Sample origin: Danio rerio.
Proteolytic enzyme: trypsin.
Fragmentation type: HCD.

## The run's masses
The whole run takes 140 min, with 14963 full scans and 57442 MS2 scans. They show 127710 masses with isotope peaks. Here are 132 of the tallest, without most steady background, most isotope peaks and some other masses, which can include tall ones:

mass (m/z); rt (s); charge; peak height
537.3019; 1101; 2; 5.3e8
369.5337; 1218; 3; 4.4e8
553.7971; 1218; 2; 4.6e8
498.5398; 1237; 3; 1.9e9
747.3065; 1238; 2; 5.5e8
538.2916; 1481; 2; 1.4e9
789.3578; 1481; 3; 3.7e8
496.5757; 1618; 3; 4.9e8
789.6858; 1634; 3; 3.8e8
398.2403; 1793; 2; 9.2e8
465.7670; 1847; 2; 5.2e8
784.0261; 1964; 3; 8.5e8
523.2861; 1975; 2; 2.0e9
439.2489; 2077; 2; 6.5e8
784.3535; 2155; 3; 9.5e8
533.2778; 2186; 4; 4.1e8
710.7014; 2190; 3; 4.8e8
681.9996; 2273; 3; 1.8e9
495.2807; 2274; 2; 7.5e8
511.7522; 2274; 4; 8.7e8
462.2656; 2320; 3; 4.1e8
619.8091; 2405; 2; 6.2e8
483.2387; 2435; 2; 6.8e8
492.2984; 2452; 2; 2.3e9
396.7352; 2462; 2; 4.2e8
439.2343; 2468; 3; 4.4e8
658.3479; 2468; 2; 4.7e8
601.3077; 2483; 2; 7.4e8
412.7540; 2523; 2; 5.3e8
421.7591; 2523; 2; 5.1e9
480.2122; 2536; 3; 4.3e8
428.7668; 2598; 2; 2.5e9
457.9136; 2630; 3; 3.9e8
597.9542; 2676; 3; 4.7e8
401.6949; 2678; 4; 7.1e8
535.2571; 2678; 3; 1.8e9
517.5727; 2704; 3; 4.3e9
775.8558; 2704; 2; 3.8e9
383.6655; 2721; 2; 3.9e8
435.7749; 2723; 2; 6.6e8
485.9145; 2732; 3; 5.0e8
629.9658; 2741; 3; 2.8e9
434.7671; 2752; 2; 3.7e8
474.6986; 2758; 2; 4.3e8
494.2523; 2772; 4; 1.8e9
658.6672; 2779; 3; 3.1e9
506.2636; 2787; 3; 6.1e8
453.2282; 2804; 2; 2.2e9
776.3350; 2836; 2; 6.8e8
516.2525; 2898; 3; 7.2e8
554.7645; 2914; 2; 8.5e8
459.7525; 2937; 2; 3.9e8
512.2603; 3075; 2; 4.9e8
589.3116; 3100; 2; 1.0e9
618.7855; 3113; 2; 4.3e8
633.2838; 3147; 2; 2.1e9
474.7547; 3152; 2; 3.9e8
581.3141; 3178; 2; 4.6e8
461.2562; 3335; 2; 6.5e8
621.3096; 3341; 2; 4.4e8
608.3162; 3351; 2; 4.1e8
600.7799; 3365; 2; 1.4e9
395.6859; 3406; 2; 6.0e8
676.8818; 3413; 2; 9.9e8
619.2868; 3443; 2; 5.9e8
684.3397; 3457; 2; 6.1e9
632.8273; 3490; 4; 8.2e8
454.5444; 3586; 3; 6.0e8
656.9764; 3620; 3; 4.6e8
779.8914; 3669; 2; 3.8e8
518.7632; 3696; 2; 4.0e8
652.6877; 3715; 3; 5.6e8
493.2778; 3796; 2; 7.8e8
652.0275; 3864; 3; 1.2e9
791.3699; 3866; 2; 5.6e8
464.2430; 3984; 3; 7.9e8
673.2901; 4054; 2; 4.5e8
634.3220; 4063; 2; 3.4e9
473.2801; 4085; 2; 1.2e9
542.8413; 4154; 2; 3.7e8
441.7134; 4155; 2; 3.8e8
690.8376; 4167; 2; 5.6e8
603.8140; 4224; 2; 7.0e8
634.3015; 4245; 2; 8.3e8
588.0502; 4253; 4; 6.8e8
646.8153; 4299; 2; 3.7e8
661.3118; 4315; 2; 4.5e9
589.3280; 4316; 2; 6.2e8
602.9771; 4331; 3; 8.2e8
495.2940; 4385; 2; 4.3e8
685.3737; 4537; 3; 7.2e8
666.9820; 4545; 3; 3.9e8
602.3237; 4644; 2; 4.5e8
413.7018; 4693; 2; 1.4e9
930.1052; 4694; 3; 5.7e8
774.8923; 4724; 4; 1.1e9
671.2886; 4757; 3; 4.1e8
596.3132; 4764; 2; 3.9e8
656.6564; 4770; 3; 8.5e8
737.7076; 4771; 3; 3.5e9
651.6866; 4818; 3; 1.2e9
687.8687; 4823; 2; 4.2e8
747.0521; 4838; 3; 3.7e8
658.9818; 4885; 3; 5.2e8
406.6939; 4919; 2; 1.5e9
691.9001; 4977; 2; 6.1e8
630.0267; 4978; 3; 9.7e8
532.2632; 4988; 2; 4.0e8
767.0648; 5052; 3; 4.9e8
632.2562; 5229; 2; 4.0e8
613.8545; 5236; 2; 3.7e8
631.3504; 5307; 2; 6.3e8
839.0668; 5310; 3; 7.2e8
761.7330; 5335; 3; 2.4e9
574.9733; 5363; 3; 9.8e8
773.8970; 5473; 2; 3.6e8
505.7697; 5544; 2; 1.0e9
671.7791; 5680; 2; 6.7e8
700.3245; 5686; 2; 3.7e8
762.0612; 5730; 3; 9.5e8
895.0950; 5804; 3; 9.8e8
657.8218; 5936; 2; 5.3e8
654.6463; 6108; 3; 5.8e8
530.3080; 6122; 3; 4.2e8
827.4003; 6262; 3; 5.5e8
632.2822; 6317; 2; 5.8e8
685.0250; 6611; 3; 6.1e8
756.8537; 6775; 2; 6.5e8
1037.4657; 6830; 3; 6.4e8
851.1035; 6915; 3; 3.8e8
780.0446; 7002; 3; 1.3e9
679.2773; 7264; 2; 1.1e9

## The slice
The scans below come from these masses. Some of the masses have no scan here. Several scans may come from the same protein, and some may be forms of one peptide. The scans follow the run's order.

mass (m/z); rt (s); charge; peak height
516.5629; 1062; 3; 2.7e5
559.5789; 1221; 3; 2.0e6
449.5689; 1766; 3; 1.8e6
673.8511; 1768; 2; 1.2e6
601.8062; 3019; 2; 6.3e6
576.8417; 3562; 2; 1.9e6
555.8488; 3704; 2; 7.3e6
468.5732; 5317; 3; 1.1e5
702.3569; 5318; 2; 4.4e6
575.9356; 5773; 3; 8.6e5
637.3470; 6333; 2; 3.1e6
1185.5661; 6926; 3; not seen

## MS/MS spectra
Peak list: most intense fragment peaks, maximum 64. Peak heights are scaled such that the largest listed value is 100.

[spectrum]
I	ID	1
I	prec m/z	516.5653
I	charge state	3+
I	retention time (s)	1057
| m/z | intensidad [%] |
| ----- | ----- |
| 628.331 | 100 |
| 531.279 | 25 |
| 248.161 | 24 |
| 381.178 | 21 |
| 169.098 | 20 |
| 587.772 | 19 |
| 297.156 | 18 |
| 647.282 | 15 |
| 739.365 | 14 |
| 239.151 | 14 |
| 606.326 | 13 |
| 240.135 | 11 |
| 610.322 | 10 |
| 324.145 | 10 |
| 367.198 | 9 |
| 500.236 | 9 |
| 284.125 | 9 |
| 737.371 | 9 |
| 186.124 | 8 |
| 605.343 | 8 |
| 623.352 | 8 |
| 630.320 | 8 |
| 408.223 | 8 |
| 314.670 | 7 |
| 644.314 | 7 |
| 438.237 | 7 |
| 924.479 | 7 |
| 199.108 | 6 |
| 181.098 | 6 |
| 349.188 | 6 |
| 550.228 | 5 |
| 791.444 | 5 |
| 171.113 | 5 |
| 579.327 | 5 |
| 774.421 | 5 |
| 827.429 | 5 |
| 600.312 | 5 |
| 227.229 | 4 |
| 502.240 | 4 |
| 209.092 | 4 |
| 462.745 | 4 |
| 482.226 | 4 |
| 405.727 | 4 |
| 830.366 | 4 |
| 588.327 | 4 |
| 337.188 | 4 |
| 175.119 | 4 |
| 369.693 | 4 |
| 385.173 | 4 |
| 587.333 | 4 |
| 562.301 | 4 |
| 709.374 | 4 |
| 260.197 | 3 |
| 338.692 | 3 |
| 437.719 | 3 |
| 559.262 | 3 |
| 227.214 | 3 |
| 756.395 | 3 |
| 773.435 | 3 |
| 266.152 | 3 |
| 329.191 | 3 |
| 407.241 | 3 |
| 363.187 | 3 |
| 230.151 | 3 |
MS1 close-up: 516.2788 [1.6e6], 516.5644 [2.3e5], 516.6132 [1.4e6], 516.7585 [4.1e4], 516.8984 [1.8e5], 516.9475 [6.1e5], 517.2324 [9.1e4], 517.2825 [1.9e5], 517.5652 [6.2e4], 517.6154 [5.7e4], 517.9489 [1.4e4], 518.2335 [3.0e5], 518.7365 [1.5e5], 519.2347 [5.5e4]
Assignments: 175.119 [y1+]; 550.228 [y4+]; 647.282 [y5+]; 324.145 [y5++]; 186.124 [b2+]; 830.366 [b9+]; 169.098 [b2-NH3+]; 284.125 [b3-NH3+]
Sequences that fit:
1. KGDGEQTGGAPMEDR (good, 90%)
Another precursor seems to contribute: QKPAPTPAQPPADTK, charge 3, m/z 516.28; its peaks: 248.161 [y2+]; 363.187 [y3+]; 531.279 [y5+]; 623.352 [b6+]; 628.331 [y6+]; 756.395 [y7+]; 791.444 [b8+]; 827.429 [y8+]; 924.479 [y9+]

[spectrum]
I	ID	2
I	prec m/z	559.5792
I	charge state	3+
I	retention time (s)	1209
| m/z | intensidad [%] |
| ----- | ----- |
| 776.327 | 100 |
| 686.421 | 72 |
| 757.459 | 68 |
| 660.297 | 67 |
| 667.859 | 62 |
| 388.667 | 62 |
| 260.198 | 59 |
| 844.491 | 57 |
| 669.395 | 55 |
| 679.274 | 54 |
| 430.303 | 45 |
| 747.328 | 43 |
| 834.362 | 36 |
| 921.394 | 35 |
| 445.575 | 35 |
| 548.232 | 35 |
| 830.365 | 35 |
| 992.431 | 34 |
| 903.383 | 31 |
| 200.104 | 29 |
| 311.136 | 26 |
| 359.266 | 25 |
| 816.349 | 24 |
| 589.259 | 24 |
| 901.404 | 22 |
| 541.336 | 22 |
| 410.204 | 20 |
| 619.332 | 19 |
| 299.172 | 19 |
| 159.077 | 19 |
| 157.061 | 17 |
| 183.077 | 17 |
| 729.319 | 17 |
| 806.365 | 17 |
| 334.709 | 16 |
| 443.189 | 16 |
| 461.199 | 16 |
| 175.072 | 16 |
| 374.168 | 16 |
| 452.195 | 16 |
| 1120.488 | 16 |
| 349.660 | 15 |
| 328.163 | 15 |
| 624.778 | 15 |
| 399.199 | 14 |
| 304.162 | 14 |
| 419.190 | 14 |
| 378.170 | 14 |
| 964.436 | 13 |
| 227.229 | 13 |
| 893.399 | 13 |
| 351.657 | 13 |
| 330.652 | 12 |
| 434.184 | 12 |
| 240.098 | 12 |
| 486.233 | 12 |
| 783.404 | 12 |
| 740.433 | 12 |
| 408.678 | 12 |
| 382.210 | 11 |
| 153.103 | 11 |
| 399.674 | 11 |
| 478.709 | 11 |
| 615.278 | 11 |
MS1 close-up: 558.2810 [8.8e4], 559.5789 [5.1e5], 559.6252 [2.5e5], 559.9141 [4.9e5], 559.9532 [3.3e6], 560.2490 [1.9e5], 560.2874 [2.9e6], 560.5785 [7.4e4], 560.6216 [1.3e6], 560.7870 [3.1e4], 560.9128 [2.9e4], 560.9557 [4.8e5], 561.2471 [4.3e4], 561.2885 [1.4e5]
Against scan 1, this peptide measures about 129.04 Da heavier. Recurring here: scan 1's b9+. Moved by the same mass, divided by the ion's charge: scan 1's y1+ to 304.162 (y2+ here), y4+ to 679.274 (y5+ here), y5+ to 776.327 (y6+ here), y5++ to 388.667 (y6++ here).
Assignments: 304.162 [y2+]; 419.190 [y3+]; 548.232 [y4+]; 679.274 [y5+]; 776.327 [y6+]; 388.667 [y6++]; 615.278 [b6+]; 830.365 [b9+]; 901.404 [b10+]; 349.660 [b7-H2O++]; 378.170 [b8-H2O++]
Sequences that fit:
1. KGDGEQTGGAPMEDRE (good, 90%)

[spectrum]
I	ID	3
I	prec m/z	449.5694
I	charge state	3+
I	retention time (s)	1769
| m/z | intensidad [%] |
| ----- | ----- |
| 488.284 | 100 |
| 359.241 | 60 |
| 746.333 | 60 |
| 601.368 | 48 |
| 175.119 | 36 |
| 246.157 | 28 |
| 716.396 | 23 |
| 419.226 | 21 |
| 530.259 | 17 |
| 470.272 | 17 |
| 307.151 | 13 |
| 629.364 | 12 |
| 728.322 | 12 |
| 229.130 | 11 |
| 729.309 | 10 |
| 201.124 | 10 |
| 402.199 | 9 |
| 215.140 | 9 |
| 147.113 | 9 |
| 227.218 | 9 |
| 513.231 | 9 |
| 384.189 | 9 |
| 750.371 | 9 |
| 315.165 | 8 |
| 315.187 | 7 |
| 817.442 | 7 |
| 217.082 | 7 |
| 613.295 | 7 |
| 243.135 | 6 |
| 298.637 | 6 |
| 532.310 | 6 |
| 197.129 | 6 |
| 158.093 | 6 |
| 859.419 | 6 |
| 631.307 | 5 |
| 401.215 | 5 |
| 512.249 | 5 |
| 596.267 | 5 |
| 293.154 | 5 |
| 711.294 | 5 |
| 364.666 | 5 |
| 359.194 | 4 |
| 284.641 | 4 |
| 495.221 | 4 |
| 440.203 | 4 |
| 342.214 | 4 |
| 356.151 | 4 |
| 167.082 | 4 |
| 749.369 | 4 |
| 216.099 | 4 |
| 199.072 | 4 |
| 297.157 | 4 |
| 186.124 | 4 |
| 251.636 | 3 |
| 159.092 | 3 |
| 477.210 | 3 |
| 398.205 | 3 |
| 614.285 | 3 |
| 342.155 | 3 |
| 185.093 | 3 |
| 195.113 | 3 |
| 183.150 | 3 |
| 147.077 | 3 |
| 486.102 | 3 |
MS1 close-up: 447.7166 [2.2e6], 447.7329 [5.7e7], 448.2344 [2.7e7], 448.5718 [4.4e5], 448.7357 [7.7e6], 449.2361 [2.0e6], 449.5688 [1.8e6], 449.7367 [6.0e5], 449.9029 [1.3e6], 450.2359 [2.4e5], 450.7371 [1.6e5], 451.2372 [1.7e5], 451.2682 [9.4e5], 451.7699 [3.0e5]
Assignments: 175.119 [y1+]; 246.157 [y2+]; 359.241 [y3+]; 488.284 [y4+]; 601.368 [y5+]; 716.396 [y6+]; 817.442 [y7+]; 186.124 [b2+]; 315.165 [b3+]; 402.199 [b4+]; 530.259 [b5+]; 631.307 [b6+]; 746.333 [b7+]; 859.419 [b8+]; 158.093 [y1-NH3+]; 229.130 [y2-NH3+]; 342.214 [y3-NH3+]; 470.272 [y4-H2O+]; 297.157 [b3-H2O+]; 384.189 [b4-H2O+]; 512.249 [b5-H2O+]; 513.231 [b5-NH3+]; 613.295 [b6-H2O+]; 614.285 [b6-NH3+]; 307.151 [b6-H2O++]; 728.322 [b7-H2O+]; 729.309 [b7-NH3+]; 364.666 [b7-H2O++]; 199.072 [int. ES-H2O]; 215.140 [int. IE-CO]; 216.099 [int. SQ]; 217.082 [int. ES]; 243.135 [int. IE]
Sequences that fit:
1. KGESQTDIEIAR (firm, 99%)

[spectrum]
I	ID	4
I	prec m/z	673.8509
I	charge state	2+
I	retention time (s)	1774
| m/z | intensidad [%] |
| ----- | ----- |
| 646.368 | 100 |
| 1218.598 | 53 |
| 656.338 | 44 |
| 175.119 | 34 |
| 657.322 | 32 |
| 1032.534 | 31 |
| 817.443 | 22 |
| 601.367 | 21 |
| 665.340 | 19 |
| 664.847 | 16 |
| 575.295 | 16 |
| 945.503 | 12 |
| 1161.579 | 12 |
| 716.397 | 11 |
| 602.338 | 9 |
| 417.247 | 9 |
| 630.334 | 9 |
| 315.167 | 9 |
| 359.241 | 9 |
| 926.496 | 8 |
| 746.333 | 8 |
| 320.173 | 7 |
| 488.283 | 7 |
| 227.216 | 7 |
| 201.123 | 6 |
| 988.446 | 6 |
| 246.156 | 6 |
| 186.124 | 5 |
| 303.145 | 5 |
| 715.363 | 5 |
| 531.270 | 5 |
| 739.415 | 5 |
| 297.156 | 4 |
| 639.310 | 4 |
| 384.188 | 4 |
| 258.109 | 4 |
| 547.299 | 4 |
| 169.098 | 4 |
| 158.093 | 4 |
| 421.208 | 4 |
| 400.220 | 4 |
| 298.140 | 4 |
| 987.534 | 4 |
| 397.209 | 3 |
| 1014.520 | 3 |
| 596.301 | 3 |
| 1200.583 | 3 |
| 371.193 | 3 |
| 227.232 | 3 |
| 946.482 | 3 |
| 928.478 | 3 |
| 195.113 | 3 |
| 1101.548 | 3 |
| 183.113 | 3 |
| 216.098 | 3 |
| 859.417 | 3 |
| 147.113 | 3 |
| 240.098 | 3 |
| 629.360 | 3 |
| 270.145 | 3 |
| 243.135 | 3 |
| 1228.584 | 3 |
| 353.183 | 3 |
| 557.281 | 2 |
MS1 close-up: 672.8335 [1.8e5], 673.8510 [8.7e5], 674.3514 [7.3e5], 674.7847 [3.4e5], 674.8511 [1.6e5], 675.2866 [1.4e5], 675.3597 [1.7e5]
Same neutral mass as scan 3, at another charge and at about the same time. Recurring here: that scan's b8+, y1+, y2+, y3+, y4+, y5+, y6+ and y7+.
Assignments: 175.119 [y1+]; 246.156 [y2+]; 359.241 [y3+]; 488.283 [y4+]; 601.367 [y5+]; 716.397 [y6+]; 817.443 [y7+]; 945.503 [y8+]; 1032.534 [y9+]; 1161.579 [y10+]; 1218.598 [y11+]; 186.124 [b2+]; 315.167 [b3+]; 746.333 [b7+]; 859.417 [b8+]; 1101.548 [b10+]; 158.093 [y1-NH3+]; 400.220 [y7-H2O++]; 928.478 [y8-NH3+]; 1014.520 [y9-H2O+]; 1200.583 [y11-H2O+]; 169.098 [b2-NH3+]; 297.156 [b3-H2O+]; 298.140 [b3-NH3+]; 384.188 [b4-H2O+]; 421.208 [b8-H2O++]; 664.847 [p-H2O++]; 665.340 [p-NH3++]; 216.098 [int. SQ]; 243.135 [int. IE]
Sequences that fit:
1. KGESQTDIEIAR (firm, 99%)

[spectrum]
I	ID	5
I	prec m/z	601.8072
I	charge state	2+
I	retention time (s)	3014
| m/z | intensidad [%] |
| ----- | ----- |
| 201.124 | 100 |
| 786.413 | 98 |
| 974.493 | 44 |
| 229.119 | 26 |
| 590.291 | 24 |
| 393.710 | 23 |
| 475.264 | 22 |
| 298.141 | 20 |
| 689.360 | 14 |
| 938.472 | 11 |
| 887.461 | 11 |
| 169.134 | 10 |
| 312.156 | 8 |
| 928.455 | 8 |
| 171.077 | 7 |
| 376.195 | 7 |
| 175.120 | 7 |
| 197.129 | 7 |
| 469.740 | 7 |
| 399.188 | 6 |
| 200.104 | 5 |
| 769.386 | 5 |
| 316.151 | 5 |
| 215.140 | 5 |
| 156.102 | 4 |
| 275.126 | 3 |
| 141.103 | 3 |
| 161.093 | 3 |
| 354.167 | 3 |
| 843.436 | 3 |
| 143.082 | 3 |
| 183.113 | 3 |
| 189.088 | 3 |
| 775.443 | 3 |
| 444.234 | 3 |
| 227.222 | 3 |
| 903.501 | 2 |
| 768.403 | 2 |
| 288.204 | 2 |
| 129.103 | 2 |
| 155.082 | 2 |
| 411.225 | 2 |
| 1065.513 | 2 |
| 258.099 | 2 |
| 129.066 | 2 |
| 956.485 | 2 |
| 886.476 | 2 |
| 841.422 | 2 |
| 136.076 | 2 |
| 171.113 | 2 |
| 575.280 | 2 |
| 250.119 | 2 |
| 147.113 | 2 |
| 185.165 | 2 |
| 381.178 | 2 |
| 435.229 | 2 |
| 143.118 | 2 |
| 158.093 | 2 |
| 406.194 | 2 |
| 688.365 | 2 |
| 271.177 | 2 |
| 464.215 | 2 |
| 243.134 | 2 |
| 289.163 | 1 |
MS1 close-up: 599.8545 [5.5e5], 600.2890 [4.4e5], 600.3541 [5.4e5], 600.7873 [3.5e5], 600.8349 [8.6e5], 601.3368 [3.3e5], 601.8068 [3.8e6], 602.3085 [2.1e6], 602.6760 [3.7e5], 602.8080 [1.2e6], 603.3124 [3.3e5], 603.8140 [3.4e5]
Assignments: 175.120 [y1+]; 289.163 [y2+]; 376.195 [y3+]; 475.264 [y4+]; 590.291 [y5+]; 689.360 [y6+]; 786.413 [y7+]; 393.710 [y7++]; 887.461 [y8+]; 444.234 [y8++]; 974.493 [y9+]; 229.119 [b2+]; 316.151 [b3+]; 158.093 [y1-NH3+]; 768.403 [y7-H2O+]; 769.386 [y7-NH3+]; 435.229 [y8-H2O++]; 956.485 [y9-H2O+]; 298.141 [b3-H2O+]; 399.188 [b4-H2O+]; 201.124 [a2+]; 161.093 [int. ST-CO]; 169.134 [int. PV-CO]; 171.077 [int. ST-H2O]; 189.088 [int. ST]; 197.129 [int. PV]; 312.156 [int. PVD]; 411.225 [int. PVDV]
Sequences that fit:
1. DISTPVDVSNR (firm, 99%)

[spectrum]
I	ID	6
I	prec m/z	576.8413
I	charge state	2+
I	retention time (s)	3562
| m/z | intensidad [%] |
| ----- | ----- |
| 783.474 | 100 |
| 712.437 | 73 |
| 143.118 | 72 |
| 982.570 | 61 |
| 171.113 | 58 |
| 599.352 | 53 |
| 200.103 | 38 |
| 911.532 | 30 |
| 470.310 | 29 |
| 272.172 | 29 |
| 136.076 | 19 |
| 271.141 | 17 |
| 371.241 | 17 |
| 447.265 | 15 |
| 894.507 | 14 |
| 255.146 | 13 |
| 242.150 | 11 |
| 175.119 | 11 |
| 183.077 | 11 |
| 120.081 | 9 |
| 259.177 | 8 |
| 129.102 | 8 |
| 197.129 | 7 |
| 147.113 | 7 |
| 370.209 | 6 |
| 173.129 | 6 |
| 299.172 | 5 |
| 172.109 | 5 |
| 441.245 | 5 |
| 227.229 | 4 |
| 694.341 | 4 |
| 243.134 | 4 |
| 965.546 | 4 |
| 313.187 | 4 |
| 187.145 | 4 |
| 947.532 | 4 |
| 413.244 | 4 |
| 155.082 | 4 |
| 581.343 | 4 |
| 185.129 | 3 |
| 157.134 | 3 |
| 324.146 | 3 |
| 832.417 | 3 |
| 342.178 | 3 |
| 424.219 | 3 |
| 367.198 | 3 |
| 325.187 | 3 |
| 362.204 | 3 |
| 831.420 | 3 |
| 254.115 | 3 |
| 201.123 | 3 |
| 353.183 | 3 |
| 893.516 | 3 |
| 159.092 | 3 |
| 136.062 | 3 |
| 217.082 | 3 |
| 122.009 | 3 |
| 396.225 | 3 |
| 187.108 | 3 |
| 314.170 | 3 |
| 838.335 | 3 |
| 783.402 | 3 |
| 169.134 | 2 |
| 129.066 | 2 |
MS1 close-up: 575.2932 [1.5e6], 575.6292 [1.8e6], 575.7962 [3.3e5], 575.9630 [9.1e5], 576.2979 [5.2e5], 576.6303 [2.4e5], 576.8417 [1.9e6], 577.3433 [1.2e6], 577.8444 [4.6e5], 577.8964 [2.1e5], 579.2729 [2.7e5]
Assignments: 175.119 [y1+]; 272.172 [y2+]; 371.241 [y3+]; 470.310 [y4+]; 599.352 [y5+]; 712.437 [y6+]; 783.474 [y7+]; 911.532 [y8+]; 982.570 [y9+]; 171.113 [b2+]; 242.150 [b3+]; 370.209 [b4+]; 441.245 [b5+]; 255.146 [y2-NH3+]; 581.343 [y5-H2O+]; 893.516 [y8-H2O+]; 894.507 [y8-NH3+]; 447.265 [y8-H2O++]; 965.546 [y9-NH3+]; 353.183 [b4-NH3+]; 424.219 [b5-NH3+]; 143.118 [a2+]; 157.134 [int. AL-CO]; 169.134 [int. VP-CO]; 172.109 [int. AQ-CO]; 185.129 [int. AL]; 197.129 [int. VP]; 200.103 [int. AQ]; 243.134 [int. LE]; 271.141 [int. AQA]; 299.172 [int. VAQ]; 313.187 [int. QAL]; 314.170 [int. ALE]
Sequences that fit:
1. AVAQALEVVPR (firm, 99%)

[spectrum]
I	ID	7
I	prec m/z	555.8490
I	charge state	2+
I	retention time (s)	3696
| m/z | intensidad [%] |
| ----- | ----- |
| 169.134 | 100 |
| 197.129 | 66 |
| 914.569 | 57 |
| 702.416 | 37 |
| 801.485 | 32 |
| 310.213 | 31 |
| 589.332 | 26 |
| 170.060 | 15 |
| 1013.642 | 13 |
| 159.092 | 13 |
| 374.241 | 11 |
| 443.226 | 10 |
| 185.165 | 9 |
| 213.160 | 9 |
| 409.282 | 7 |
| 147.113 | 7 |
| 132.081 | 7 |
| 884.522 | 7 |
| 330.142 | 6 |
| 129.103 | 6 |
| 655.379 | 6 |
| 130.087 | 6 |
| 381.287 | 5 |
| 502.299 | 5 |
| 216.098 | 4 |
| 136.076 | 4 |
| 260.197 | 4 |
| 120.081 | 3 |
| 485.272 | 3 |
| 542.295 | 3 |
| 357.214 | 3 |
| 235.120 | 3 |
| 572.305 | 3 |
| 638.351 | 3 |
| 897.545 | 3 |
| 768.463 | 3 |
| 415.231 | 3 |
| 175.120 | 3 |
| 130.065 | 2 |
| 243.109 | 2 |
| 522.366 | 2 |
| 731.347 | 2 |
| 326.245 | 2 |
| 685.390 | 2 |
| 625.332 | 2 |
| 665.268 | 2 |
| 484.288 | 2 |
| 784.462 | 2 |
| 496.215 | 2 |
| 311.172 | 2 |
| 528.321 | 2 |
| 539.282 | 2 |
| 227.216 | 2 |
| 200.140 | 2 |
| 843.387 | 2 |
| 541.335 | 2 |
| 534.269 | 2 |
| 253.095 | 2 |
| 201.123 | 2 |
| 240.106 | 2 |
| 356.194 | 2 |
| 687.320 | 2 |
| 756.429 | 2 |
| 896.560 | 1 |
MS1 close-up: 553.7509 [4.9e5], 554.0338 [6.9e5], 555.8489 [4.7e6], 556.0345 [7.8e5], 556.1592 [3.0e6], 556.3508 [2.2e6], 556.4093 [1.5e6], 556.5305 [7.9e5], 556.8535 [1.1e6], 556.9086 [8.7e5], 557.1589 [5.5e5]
Assignments: 147.113 [y1+]; 260.197 [y2+]; 374.241 [y3+]; 502.299 [y4+]; 589.332 [y5+]; 702.416 [y6+]; 801.485 [y7+]; 914.569 [y8+]; 1013.642 [y9+]; 197.129 [b2+]; 310.213 [b3+]; 409.282 [b4+]; 522.366 [b5+]; 129.103 [y1-H2O+]; 130.087 [y1-NH3+]; 357.214 [y3-NH3+]; 484.288 [y4-H2O+]; 485.272 [y4-NH3+]; 572.305 [y5-NH3+]; 685.390 [y6-NH3+]; 784.462 [y7-NH3+]; 896.560 [y8-H2O+]; 897.545 [y8-NH3+]; 169.134 [a2+]; 381.287 [a4+]; 185.165 [int. VL-CO]; 201.123 [int. LS]; 213.160 [int. VL]; 216.098 [int. SQ]; 243.109 [int. QN]; 326.245 [int. LVL]; 330.142 [int. SQN]; 356.194 [int. QNI]; 443.226 [int. LSQN]
Sequences that fit:
1. PVLVLSQNIK (firm, 99%)

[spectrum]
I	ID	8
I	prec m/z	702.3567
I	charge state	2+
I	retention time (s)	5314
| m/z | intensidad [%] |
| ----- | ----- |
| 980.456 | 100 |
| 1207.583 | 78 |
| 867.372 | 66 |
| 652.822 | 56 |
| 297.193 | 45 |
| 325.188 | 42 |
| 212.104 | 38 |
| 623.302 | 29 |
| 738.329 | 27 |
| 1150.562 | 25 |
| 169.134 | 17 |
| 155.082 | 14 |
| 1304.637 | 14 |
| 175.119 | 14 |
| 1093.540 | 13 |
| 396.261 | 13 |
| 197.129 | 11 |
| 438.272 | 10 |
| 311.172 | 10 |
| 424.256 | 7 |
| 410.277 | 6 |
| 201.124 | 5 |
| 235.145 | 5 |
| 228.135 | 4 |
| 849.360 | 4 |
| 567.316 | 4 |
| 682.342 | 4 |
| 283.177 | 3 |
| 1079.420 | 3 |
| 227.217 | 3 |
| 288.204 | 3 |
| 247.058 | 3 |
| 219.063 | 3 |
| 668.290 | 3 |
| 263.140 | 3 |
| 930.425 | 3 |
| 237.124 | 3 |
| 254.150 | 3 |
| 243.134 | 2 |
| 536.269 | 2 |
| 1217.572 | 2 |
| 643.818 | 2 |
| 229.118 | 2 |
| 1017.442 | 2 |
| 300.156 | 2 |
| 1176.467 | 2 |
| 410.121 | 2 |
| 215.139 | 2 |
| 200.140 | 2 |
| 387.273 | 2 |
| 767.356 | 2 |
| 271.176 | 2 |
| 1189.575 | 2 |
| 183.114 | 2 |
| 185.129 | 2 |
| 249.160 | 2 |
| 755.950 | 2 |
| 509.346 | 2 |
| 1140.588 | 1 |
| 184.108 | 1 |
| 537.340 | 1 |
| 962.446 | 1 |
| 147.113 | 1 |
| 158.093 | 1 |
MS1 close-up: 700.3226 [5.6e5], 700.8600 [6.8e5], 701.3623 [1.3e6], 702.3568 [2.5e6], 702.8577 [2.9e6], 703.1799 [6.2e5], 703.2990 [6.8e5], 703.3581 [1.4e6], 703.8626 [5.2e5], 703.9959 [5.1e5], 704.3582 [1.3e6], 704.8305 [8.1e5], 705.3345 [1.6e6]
Assignments: 175.119 [y1+]; 288.204 [y2+]; 387.273 [y3+]; 536.269 [y4+]; 623.302 [y5+]; 738.329 [y6+]; 867.372 [y7+]; 980.456 [y8+]; 1093.540 [y9+]; 1150.562 [y10+]; 1207.583 [y11+]; 1304.637 [y12+]; 652.822 [y12++]; 197.129 [b2+]; 254.150 [b3+]; 311.172 [b4+]; 424.256 [b5+]; 537.340 [b6+]; 1017.442 [b10+]; 158.093 [y1-NH3+]; 271.176 [y2-NH3+]; 849.360 [y7-H2O+]; 962.446 [y8-H2O+]; 1189.575 [y11-H2O+]; 643.818 [y12-H2O++]; 169.134 [a2+]; 283.177 [a4+]; 396.261 [a5+]; 509.346 [a6+]; 155.082 [int. PG]; 212.104 [int. PGG]; 215.139 [int. IE-CO]; 228.135 [int. GGI]; 243.134 [int. IE]; 325.188 [int. PGGI]; 438.272 [int. PGGII]; 567.316 [int. PGGIIE]
Sequences that fit:
1. VPGGIIEDSC[+45.9877]VLR (good, 90%)

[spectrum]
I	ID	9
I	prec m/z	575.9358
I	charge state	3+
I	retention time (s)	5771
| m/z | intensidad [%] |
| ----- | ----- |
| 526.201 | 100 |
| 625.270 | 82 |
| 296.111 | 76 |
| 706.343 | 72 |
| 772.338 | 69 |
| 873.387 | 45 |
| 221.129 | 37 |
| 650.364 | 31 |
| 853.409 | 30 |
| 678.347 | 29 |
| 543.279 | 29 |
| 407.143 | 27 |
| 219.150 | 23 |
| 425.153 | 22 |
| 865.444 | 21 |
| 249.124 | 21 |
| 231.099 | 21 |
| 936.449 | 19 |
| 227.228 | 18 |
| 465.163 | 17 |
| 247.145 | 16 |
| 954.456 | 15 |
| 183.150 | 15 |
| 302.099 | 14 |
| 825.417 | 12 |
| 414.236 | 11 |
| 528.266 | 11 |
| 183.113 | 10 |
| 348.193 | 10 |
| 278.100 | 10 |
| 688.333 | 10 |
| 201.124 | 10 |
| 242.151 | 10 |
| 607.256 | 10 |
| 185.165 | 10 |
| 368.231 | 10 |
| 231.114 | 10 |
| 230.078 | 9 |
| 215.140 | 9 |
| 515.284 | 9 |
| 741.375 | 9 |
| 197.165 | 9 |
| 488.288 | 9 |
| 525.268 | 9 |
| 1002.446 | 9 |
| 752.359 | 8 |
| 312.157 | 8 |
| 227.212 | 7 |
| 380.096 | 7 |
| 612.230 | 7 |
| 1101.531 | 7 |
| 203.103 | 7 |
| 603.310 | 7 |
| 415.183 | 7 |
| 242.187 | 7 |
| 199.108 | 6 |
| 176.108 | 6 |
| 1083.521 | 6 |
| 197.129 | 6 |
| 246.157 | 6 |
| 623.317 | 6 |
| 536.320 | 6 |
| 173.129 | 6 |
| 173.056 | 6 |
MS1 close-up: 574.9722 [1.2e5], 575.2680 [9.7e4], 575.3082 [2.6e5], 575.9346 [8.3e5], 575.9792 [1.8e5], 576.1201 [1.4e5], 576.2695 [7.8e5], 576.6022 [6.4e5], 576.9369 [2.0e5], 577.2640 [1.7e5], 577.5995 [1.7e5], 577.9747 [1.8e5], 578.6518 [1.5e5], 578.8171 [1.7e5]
Assignments: 296.111 [y2+]; 425.153 [y3+]; 526.201 [y4+]; 625.270 [y5+]; 772.338 [y6+]; 873.387 [y7+]; 242.187 [b2+]; 414.236 [b4+]; 543.279 [b5+]; 706.343 [b6+]; 853.409 [b7+]; 954.456 [b8+]; 1101.531 [b9+]; 278.100 [y2-H2O+]; 407.143 [y3-H2O+]; 607.256 [y5-H2O+]; 1002.446 [y8-H2O+]; 199.108 [b4-NH3++]; 525.268 [b5-H2O+]; 688.333 [b6-H2O+]; 936.449 [b8-H2O+]; 1083.521 [b9-H2O+]; 515.284 [a5+]; 678.347 [a6+]; 825.417 [a7+]; 173.056 [int. GD]; 173.129 [int. VT-CO]; 183.113 [int. VT-H2O]; 201.124 [int. VT]; 203.103 [int. TE-CO]; 219.150 [int. FV-CO]; 221.129 [int. FT-CO]; 231.099 [int. TE]; 231.114 [int. FT-H2O]; 247.145 [int. FV]; 249.124 [int. FT]; 302.099 [int. GDE]; 348.193 [int. TFV]; 380.096 [int. TEC[+45.9877]]; 415.183 [int. IGDE]; 465.163 [int. GDEY]
Sequences that fit:
1. KIGDEYFTFVTEC[+45.9877]K (good, 90%)

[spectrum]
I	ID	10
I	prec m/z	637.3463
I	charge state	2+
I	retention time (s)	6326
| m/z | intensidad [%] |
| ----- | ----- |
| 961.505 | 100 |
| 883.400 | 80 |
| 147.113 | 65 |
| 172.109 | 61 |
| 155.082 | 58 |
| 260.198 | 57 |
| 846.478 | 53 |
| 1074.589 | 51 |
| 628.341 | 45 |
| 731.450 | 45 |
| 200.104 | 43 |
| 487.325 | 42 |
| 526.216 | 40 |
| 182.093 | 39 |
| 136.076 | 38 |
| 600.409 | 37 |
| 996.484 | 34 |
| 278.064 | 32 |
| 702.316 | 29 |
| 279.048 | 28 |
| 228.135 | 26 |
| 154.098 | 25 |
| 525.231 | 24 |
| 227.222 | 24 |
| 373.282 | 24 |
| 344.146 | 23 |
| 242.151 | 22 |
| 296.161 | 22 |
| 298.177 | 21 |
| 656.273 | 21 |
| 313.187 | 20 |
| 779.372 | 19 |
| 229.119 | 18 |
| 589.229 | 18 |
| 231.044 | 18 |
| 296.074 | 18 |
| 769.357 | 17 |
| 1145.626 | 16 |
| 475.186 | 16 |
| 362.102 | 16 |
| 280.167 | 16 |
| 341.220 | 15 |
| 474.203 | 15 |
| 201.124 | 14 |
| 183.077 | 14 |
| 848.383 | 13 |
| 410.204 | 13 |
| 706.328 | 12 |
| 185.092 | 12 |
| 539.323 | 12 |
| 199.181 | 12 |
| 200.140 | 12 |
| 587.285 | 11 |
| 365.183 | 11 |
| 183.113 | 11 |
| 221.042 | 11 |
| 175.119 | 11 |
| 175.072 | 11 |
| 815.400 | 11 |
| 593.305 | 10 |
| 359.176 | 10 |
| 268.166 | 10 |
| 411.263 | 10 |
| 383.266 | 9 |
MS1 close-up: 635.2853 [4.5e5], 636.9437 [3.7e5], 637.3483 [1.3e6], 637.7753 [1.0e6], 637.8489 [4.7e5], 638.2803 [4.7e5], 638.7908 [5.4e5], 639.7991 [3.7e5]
Assignments: 147.113 [y1+]; 260.198 [y2+]; 373.282 [y3+]; 487.325 [y4+]; 600.409 [y5+]; 731.450 [y6+]; 846.478 [y7+]; 961.505 [y8+]; 1074.589 [y9+]; 1145.626 [y10+]; 200.104 [b2+]; 313.187 [b3+]; 182.093 [b2-H2O+]; 183.077 [b2-NH3+]; 296.161 [b3-NH3+]; 410.204 [b4-H2O+]; 525.231 [b5-H2O+]; 526.216 [b5-NH3+]; 656.273 [b6-H2O+]; 769.357 [b7-H2O+]; 883.400 [b8-H2O+]; 996.484 [b9-H2O+]; 172.109 [a2+]; 628.341 [p-H2O++]; 200.140 [int. LN-CO]; 201.124 [int. LD-CO]; 228.135 [int. LN]; 229.119 [int. LD]; 341.220 [int. LNI]; 344.146 [int. LDD]; 359.176 [int. MLN]; 362.102 [int. DDM]; 474.203 [int. DMLN]; 475.186 [int. LDDM]
Sequences that fit:
1. QALDDMLNILK (firm, 99%)

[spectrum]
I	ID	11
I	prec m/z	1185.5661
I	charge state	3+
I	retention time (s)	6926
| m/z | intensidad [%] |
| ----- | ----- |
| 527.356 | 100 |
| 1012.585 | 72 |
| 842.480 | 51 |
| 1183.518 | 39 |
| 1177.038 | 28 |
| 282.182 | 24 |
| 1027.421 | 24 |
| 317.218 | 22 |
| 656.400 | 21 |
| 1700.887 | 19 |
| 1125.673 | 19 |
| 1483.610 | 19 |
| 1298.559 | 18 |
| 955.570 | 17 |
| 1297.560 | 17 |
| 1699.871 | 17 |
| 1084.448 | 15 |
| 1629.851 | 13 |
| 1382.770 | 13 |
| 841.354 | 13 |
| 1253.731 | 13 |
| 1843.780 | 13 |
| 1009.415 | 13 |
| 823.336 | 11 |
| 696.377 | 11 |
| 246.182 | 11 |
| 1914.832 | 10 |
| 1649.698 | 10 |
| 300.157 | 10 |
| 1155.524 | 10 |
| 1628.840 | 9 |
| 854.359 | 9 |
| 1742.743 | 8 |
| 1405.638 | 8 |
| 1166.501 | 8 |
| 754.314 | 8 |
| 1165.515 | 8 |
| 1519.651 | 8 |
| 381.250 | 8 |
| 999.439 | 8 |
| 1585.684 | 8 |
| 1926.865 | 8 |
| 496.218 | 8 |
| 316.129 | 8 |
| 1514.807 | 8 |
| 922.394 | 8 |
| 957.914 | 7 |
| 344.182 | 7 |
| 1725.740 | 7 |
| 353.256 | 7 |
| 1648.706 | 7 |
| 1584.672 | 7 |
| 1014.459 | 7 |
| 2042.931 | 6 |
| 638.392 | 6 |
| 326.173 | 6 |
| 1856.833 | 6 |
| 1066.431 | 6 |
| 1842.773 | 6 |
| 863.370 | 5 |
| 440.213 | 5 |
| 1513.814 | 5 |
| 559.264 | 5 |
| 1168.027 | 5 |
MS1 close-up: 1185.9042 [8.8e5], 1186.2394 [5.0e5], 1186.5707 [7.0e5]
Assignments: 246.182 [y2+]; 317.218 [y3+]; 527.356 [y5+]; 656.400 [y6+]; 842.480 [y7+]; 955.570 [y8+]; 1012.585 [y9+]; 1125.673 [y10+]; 1253.731 [y11+]; 1382.770 [y12+]; 1513.814 [y13+]; 1628.840 [y14+]; 1699.871 [y15+]; 496.218 [b4+]; 754.314 [b7+]; 841.354 [b8+]; 1027.421 [b9+]; 1084.448 [b10+]; 1183.518 [b11+]; 1297.560 [b12+]; 1584.672 [b15+]; 1742.743 [b17+]; 1926.865 [b19+]; 638.392 [y6-H2O+]; 823.336 [b8-H2O+]; 1009.415 [b9-H2O+]; 1066.431 [b10-H2O+]; 1165.515 [b11-H2O+]; 863.370 [b17-NH3++]; 1155.524 [a11+]; 282.182 [int. PLA]; 300.157 [int. LAD]; 316.129 [int. WE]; 381.250 [int. PLAV]; 1298.559 [b12+ 13C]; 1514.807 [y13+ 13C]; 1585.684 [b15+ 13C]; 1629.851 [y14+ 13C]; 1700.887 [y15+ 13C]
Sequences that fit:
1. HTQEGNSSWGVNGETGTLADMEQLGIWEPLAVK (firm, 99%)

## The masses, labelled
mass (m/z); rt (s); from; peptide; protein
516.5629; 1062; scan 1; KGDGEQTGGAPMEDR; cct3
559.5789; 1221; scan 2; KGDGEQTGGAPMEDRE; cct3
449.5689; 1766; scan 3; KGESQTDIEIAR; cct3
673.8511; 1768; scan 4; KGESQTDIEIAR; cct3
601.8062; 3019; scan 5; DISTPVDVSNR; cct3
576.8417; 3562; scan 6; AVAQALEVVPR; cct3
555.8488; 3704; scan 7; PVLVLSQNIK; cct3
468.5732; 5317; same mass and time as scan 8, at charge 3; VPGGIIEDSC[+45.9877]VLR; cct3
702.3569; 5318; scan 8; VPGGIIEDSC[+45.9877]VLR; cct3
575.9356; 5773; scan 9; KIGDEYFTFVTEC[+45.9877]K; cct3
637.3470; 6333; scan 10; QALDDMLNILK; cct3
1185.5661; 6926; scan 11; HTQEGNSSWGVNGETGTLADMEQLGIWEPLAVK; cct3

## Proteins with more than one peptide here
- Scans 1, 2, 3, 4, 5, 6, 7, 8, 9, 10 and 11: 10 peptides of T-complex protein 1 subunit gamma (cct3, Q8JHI7). These scans cover residues 5-14, 127-148, 203-215, 248-259, 353-366, 438-448, 469-501 and 528-543 of its 543 residues.